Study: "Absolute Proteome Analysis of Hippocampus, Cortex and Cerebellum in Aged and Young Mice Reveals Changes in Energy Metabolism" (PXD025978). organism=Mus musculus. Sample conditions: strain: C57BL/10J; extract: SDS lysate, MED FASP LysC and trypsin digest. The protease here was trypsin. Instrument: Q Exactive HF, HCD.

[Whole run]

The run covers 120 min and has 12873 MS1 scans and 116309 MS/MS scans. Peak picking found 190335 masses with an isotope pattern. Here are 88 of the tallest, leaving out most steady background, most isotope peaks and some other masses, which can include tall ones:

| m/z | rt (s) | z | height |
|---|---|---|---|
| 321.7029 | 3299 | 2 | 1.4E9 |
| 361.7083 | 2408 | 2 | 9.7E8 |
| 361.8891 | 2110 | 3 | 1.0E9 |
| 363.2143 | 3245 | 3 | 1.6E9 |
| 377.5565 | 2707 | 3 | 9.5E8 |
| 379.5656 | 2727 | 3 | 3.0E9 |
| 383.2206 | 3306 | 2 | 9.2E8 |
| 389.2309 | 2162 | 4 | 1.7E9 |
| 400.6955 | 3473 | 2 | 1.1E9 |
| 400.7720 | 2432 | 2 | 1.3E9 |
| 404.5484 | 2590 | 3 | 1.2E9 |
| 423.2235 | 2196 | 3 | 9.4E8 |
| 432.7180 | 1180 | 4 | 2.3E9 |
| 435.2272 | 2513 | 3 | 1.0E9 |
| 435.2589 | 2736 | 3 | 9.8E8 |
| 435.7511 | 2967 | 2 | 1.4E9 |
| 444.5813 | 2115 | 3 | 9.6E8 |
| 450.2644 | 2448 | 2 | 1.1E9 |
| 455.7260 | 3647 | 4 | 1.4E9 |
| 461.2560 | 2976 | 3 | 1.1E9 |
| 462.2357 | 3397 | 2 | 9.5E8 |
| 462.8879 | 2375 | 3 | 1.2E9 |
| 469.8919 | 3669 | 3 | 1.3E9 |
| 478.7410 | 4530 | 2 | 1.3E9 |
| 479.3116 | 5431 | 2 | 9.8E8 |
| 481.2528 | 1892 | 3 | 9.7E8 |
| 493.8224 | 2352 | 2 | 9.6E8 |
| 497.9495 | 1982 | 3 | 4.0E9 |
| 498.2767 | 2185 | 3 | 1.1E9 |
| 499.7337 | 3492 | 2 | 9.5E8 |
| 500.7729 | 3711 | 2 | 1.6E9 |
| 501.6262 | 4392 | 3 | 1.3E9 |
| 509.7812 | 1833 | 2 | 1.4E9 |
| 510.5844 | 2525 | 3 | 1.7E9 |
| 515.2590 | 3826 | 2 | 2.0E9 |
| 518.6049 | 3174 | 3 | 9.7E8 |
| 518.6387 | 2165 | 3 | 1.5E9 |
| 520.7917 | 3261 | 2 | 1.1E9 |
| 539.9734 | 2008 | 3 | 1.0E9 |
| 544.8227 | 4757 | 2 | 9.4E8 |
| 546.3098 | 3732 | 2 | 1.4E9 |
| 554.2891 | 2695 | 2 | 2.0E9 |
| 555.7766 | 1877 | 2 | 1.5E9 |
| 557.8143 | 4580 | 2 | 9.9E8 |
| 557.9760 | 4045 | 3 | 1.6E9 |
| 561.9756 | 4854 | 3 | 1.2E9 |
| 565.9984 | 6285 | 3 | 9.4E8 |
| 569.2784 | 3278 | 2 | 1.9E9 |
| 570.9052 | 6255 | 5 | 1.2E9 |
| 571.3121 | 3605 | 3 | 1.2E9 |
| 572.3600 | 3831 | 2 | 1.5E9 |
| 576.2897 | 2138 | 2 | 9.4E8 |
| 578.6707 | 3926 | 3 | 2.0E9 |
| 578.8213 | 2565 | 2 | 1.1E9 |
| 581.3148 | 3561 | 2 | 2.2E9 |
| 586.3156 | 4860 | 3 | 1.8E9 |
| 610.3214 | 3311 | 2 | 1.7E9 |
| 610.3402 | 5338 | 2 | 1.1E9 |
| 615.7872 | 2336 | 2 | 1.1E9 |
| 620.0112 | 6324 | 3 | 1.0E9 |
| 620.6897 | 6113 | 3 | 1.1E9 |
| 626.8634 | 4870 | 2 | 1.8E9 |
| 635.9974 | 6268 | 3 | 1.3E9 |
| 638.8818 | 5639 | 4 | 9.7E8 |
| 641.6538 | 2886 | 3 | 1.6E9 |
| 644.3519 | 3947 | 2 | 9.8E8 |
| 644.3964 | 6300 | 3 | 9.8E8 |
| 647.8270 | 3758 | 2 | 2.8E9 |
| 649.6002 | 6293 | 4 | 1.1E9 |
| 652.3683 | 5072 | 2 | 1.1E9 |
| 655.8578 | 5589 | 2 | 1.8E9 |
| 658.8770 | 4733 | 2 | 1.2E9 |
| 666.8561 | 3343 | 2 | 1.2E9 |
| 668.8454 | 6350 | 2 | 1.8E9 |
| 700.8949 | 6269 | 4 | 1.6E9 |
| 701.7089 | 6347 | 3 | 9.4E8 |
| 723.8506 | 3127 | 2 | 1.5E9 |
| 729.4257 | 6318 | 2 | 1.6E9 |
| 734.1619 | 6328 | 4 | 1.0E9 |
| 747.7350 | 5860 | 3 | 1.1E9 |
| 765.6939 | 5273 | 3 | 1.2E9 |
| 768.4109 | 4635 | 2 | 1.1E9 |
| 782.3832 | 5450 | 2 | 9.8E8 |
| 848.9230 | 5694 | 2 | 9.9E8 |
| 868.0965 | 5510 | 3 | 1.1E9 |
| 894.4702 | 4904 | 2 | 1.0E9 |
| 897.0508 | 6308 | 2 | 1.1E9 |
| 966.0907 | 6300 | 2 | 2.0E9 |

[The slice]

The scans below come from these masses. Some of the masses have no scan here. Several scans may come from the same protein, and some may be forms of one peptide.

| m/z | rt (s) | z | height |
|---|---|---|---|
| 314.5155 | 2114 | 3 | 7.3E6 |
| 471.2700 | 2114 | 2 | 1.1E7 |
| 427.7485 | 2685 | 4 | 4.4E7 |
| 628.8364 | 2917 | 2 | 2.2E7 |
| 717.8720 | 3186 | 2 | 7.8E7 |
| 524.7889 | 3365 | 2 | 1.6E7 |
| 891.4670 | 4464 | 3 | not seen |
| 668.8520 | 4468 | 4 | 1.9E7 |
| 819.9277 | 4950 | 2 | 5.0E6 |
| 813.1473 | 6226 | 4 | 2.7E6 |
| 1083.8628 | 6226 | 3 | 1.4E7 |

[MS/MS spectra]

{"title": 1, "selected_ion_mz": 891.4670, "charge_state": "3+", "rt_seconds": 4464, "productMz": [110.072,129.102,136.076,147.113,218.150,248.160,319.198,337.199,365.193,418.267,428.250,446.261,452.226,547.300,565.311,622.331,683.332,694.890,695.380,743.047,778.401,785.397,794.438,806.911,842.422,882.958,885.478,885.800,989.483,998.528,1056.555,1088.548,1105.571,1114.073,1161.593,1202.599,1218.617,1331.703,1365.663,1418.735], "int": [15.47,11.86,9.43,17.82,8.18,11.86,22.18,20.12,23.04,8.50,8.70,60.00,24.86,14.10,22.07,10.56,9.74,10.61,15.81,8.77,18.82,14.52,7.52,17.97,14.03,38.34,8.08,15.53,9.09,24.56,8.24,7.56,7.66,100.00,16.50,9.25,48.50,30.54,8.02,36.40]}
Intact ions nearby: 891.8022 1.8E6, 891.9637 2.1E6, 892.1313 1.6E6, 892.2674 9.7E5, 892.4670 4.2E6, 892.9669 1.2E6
Possible peptides: {"(ac)-STAREQPIFSTRAHVFQIDPTTK": 0.60, "something else": 0.40}
What each peak is: 110.072 is Imm-H, 129.102 is y1-H2O, 147.113 is y1, 248.160 is y2, 428.250 is y4-H2O, 446.261 is y4, 1056.555 is b18²⁺, 1114.073 is b19²⁺
Likely also present: VAGHSLGYGFVNYVTAK (2+), giving 218.150 is y2, 319.198 is y3, 365.193 is b4, 418.267 is y4, 452.226 is b5, 565.311 is b6, 622.331 is b7, 785.397 is b8, 794.438 is y7, 842.422 is b9, 989.483 is b10, 998.528 is y9, 1088.548 is b11, 1161.593 is y10, 1202.599 is b12, 1218.617 is y11, 1331.703 is y12, 1365.663 is b13, 1418.735 is y13

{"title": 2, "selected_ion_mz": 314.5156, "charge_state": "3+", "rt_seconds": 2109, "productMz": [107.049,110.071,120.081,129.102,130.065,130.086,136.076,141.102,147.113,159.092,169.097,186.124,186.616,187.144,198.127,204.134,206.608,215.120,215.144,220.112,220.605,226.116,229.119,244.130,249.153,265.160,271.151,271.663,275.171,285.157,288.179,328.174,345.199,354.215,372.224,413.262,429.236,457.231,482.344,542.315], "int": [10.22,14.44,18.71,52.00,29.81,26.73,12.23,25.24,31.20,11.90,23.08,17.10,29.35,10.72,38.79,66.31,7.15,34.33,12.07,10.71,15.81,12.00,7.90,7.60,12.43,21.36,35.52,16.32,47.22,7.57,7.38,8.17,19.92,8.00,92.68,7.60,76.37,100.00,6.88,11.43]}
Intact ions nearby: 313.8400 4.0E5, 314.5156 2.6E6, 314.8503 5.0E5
Possible peptides: {"RNWIPAGK": 0.99}
What each peak is: 129.102 is y1-H2O, 130.086 is y1-NH3, 141.102 is PA-CO internal, 147.113 is y1, 159.092 is Imm-W, 169.097 is PA internal, 186.124 is y2-H2O, 186.616 is y4²⁺, 204.134 is y2, 220.112 is b3-H2O²⁺, 220.605 is b3-NH3²⁺, 229.119 is b3²⁺, 271.151 is b2, 275.171 is y3, 354.215 is y4-H2O, 372.224 is y4, 429.236 is a3, 457.231 is b3

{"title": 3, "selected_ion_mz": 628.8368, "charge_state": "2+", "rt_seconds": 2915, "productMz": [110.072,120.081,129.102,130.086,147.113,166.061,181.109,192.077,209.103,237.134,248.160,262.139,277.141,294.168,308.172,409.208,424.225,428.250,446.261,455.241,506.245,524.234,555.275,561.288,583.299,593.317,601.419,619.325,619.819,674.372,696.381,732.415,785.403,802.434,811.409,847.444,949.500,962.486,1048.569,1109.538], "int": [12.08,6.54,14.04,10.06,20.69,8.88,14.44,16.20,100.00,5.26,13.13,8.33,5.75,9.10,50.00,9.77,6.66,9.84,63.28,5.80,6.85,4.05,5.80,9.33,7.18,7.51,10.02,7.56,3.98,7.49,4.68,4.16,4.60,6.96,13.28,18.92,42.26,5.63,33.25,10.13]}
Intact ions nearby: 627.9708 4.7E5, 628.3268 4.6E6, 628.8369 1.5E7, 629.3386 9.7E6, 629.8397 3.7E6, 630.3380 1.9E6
Possible peptides: {"AHVFQIDPTTK": 0.99}
What each peak is: 110.072 is Imm-H, 120.081 is Imm-F, 129.102 is y1-H2O, 130.086 is y1-NH3, 147.113 is y1, 181.109 is a2, 209.103 is b2, 237.134 is HV internal, 248.160 is y2, 308.172 is b3, 428.250 is y4-H2O, 446.261 is y4, 455.241 is b4, 561.288 is y5, 583.299 is b5, 593.317 is y10²⁺, 674.372 is y6, 696.381 is b6, 785.403 is y7-NH3, 802.434 is y7, 811.409 is b7, 949.500 is y8, 1048.569 is y9

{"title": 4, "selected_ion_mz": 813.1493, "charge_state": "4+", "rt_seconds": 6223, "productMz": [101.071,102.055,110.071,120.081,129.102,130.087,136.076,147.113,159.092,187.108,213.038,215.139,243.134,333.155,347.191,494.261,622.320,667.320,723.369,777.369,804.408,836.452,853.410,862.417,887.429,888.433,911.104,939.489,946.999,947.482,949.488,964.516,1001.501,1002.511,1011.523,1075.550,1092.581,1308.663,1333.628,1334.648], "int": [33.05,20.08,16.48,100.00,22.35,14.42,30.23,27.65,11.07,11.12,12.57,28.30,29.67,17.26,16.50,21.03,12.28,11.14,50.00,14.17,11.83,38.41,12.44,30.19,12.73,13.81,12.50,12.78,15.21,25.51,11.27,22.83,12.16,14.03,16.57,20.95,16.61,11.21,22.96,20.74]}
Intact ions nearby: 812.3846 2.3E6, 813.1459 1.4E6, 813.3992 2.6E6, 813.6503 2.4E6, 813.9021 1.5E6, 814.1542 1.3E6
Possible peptides: {"FGQWADSRANTVYGLGFASEQQLTQFAEK": 0.99}
What each peak is: 101.071 is Imm-Q, 102.055 is Imm-E, 120.081 is Imm-F, 129.102 is y1-H2O, 130.087 is y1-NH3, 136.076 is Imm-Y, 147.113 is y1, 159.092 is Imm-W, 215.139 is LT internal, 333.155 is b3, 347.191 is y3, 494.261 is y4, 622.320 is y5, 667.320 is b12²⁺, 723.369 is y6, 777.369 is b14²⁺, 836.452 is y7, 853.410 is b16-H2O²⁺, 862.417 is b16²⁺, 887.429 is y24³⁺, 911.104 is y25³⁺, 947.482 is y8-NH3, 964.516 is y8, 1075.550 is y9-NH3, 1092.581 is y9, 1308.663 is y11, 1333.628 is b12

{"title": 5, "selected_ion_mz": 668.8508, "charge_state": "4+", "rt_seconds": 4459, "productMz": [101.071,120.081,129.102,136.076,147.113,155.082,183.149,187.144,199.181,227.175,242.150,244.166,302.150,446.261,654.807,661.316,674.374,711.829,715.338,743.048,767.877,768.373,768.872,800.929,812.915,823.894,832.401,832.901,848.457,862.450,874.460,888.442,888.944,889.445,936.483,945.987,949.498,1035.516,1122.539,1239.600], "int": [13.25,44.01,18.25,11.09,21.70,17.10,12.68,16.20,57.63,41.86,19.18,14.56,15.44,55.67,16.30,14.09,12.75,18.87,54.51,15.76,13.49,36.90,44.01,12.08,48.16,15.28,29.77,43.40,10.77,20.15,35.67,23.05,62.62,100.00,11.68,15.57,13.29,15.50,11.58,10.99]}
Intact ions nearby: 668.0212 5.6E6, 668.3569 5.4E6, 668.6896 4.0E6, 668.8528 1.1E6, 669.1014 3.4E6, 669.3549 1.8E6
Compared with scan 3, the neutral mass is about 1415.72 Da heavier. Recurring here: scan 3's y1, y4, y6 and y8.
Possible peptides: {"(ac)-STAREQPIFSTRAHVFQIDPTTK": 0.90}
What each peak is: 101.071 is Imm-Q, 120.081 is Imm-F, 129.102 is y1-H2O, 147.113 is y1, 446.261 is y4, 674.374 is y6, 715.338 is b6, 743.048 is b19³⁺, 800.929 is y14²⁺, 812.915 is b14²⁺, 848.457 is y22³⁺, 862.450 is b15²⁺, 874.460 is y15²⁺, 949.498 is y8

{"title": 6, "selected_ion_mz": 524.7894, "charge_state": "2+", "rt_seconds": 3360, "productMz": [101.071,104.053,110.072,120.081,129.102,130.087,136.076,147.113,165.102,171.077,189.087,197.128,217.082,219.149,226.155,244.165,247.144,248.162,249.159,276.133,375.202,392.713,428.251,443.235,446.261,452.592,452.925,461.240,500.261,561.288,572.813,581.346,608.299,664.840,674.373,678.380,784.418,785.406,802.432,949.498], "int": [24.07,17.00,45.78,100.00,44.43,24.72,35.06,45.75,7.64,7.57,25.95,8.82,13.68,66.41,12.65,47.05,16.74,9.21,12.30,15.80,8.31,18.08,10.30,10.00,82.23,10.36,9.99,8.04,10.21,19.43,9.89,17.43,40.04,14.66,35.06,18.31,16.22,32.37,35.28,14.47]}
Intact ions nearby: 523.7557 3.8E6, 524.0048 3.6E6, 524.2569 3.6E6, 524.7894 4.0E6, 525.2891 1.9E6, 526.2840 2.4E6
Against scan 3, the neutral mass is about 208.09 Da lighter. The peaks in common include that scan's y1, y2, y4, y5, y6, y7 and y8. Shifted by that mass: that scan's b4 to 247.144 (b2 here), b5 to 375.202 (b3 here).
Possible peptides: {"VFQIDPTTK": 0.99}
What each peak is: 101.071 is Imm-Q, 120.081 is Imm-F, 129.102 is y1-H2O, 130.087 is y1-NH3, 147.113 is y1, 219.149 is a2, 247.144 is b2, 248.162 is y2, 276.133 is FQ internal, 375.202 is b3, 392.713 is y7-H2O²⁺, 428.251 is y4-H2O, 446.261 is y4, 561.288 is y5, 674.373 is y6, 784.418 is y7-H2O, 785.406 is y7-NH3, 802.432 is y7, 949.498 is y8

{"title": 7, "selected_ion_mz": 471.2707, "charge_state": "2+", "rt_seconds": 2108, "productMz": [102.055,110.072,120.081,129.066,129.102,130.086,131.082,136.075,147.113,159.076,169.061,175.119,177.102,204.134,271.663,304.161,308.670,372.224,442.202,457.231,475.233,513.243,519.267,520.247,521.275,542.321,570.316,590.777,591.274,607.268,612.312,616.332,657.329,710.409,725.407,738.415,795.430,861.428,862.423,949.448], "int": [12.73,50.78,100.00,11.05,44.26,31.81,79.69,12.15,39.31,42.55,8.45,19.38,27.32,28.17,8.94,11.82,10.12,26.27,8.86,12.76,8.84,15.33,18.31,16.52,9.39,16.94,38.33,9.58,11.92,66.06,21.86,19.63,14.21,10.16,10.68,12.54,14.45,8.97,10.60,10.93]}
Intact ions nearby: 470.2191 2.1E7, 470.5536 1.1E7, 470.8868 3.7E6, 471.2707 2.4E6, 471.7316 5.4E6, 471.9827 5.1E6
Same neutral mass as scan 2, in a different charge state and at about the same time. Shared peaks include scan 2's b3, y1, y2 and y4.
Possible peptides: {"RNWIPAGK": 0.95}
What each peak is: 129.102 is y1-H2O, 130.086 is y1-NH3, 147.113 is y1, 204.134 is y2, 372.224 is y4, 457.231 is b3, 542.321 is a4, 570.316 is b4, 795.430 is b7

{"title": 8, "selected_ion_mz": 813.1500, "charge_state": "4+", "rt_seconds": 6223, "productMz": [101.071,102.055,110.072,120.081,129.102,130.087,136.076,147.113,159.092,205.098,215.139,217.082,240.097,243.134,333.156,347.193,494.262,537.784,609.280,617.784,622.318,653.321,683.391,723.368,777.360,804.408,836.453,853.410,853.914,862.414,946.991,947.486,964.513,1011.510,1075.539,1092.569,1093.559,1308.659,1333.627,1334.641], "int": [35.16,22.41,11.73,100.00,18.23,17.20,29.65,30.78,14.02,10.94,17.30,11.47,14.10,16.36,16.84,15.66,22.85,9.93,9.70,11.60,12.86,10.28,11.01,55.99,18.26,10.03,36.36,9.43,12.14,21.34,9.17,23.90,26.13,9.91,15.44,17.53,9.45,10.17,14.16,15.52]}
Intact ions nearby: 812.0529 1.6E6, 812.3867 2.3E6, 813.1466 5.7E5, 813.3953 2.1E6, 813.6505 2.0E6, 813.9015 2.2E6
Same precursor as scan 4 and at about the same time. Shared peaks include that scan's y1, y3, y4, y5, y6, y7, y8 and y9.
Possible peptides: {"FGQWADSRANTVYGLGFASEQQLTQFAEK": 0.99}
What each peak is: 101.071 is Imm-Q, 102.055 is Imm-E, 120.081 is Imm-F, 129.102 is y1-H2O, 130.087 is y1-NH3, 136.076 is Imm-Y, 147.113 is y1, 159.092 is Imm-W, 205.098 is b2, 215.139 is LT internal, 217.082 is SE internal, 333.156 is b3, 347.193 is y3, 494.262 is y4, 537.784 is y9-H2O²⁺, 617.784 is b11²⁺, 622.318 is y5, 723.368 is y6, 777.360 is b14²⁺, 836.453 is y7, 853.410 is b16-H2O²⁺, 853.914 is b16-H2O²⁺+i, 862.414 is b16²⁺, 947.486 is y8-NH3, 964.513 is y8, 1075.539 is y9-NH3, 1092.569 is y9, 1333.627 is b12, 1334.641 is b12+i

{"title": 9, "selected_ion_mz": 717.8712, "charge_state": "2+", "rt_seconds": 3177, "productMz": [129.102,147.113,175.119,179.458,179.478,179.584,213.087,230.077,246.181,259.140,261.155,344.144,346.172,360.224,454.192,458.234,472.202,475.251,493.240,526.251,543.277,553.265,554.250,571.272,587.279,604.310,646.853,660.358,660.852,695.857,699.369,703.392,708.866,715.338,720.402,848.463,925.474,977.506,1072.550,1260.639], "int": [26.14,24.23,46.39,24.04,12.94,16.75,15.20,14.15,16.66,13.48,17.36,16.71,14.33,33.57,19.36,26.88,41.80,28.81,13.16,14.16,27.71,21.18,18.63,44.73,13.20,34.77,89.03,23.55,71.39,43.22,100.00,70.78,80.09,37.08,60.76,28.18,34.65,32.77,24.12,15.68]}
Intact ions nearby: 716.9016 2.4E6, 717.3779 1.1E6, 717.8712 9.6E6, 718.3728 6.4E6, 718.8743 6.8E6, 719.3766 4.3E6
Possible peptides: {"(ac)-STAREQPIFSTR": 0.99}
What each peak is: 175.119 is y1, 213.087 is b2-H2O, 259.140 is y2-NH3, 346.172 is y3-NH3, 458.234 is b4, 493.240 is y4-NH3, 587.279 is b5, 708.866 is prec-H2O²⁺, 715.338 is b6, 720.402 is y6, 848.463 is y7, 925.474 is b8, 977.506 is y8, 1072.550 is b9

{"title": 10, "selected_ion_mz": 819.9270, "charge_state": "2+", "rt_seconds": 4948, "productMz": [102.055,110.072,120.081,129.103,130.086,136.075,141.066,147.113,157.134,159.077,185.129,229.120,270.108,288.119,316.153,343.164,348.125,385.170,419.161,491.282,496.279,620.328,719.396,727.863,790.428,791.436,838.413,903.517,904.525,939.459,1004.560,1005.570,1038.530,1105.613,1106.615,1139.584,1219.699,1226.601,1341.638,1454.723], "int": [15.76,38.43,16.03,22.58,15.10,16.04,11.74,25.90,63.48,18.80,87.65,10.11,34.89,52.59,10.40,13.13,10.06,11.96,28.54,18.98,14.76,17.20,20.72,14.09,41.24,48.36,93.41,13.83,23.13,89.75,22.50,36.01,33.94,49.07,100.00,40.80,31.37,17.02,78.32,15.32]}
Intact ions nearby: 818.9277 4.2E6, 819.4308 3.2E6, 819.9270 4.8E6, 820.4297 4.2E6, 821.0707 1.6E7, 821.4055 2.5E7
Possible peptides: {"AIIN(deam)STVTPNMTFTK": 0.99}
What each peak is: 120.081 is Imm-F, 129.103 is y1-H2O, 130.086 is y1-NH3, 147.113 is y1, 157.134 is a2, 185.129 is b2, 229.120 is IN(deam) internal, 316.153 is IN(deam)S internal, 496.279 is y4, 727.863 is y13²⁺, 838.413 is y7, 939.459 is y8, 1038.530 is y9, 1139.584 is y10, 1226.601 is y11, 1341.638 is y12, 1454.723 is y13

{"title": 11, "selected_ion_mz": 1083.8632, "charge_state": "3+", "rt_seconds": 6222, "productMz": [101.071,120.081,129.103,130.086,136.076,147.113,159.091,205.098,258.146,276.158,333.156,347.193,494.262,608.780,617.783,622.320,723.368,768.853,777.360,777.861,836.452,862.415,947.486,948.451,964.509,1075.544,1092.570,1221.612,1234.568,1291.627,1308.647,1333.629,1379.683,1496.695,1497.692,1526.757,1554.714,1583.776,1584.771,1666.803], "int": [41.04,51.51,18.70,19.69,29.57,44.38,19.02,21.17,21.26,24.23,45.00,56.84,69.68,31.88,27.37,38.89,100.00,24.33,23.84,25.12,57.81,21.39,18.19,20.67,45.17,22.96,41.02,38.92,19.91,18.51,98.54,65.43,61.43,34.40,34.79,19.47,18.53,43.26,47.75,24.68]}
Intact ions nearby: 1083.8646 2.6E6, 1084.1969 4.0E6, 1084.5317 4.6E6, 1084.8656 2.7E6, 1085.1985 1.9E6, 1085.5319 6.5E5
Same neutral mass as scan 4, at another charge and at about the same time. Shared peaks include scan 4's y3, y4, y5, y6, y7, y8, y9 and y11.
Possible peptides: {"FGQWADSRANTVYGLGFASEQQLTQFAEK": 0.99}
What each peak is: 101.071 is Imm-Q, 120.081 is Imm-F, 129.103 is y1-H2O, 130.086 is y1-NH3, 136.076 is Imm-Y, 147.113 is y1, 159.091 is Imm-W, 205.098 is b2, 258.146 is y2-H2O, 276.158 is y2, 333.156 is b3, 347.193 is y3, 494.262 is y4, 608.780 is b11-H2O²⁺, 617.783 is b11²⁺, 622.320 is y5, 723.368 is y6, 768.853 is b14-NH3²⁺, 777.360 is b14²⁺, 777.861 is b14²⁺+i, 836.452 is y7, 862.415 is b16²⁺, 947.486 is y8-NH3, 964.509 is y8, 1075.544 is y9-NH3, 1092.570 is y9, 1221.612 is y10, 1234.568 is b11, 1291.627 is y11-NH3, 1308.647 is y11, 1333.629 is b12, 1379.683 is y12, 1496.695 is b13, 1497.692 is b13+i, 1526.757 is y13, 1583.776 is y14, 1584.771 is y14+i, 1666.803 is b15

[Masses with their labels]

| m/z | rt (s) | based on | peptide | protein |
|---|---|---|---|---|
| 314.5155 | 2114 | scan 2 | RNWIPAGK | Homer3 |
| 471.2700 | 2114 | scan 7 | RNWIPAGK | Homer3 |
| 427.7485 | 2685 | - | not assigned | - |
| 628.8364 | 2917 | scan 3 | AHVFQIDPTTK | Homer3 |
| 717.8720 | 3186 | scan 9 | (ac)-STAREQPIFSTR | Homer3 |
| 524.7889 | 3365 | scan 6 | VFQIDPTTK | Homer3 |
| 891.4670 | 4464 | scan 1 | (ac)-STAREQPIFSTRAHVFQIDPTTK (uncertain) | Homer3, if the peptide is right |
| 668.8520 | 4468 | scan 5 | (ac)-STAREQPIFSTRAHVFQIDPTTK | Homer3 |
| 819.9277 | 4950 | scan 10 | AIIN(deam)STVTPNMTFTK | Homer3 |
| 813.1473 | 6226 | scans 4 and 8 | FGQWADSRANTVYGLGFASEQQLTQFAEK | Homer3 |
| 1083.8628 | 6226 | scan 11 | FGQWADSRANTVYGLGFASEQQLTQFAEK | Homer3 |

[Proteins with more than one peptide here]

- Scans 2, 3, 4, 5, 6, 7, 8, 9, 10 and 11: 7 peptides of Homer protein homolog 3 (Homer3, Q99JP6). These scans cover residues 2-32, 58-72 and 77-105 of its 356 residues. Scan 1 may belong here too.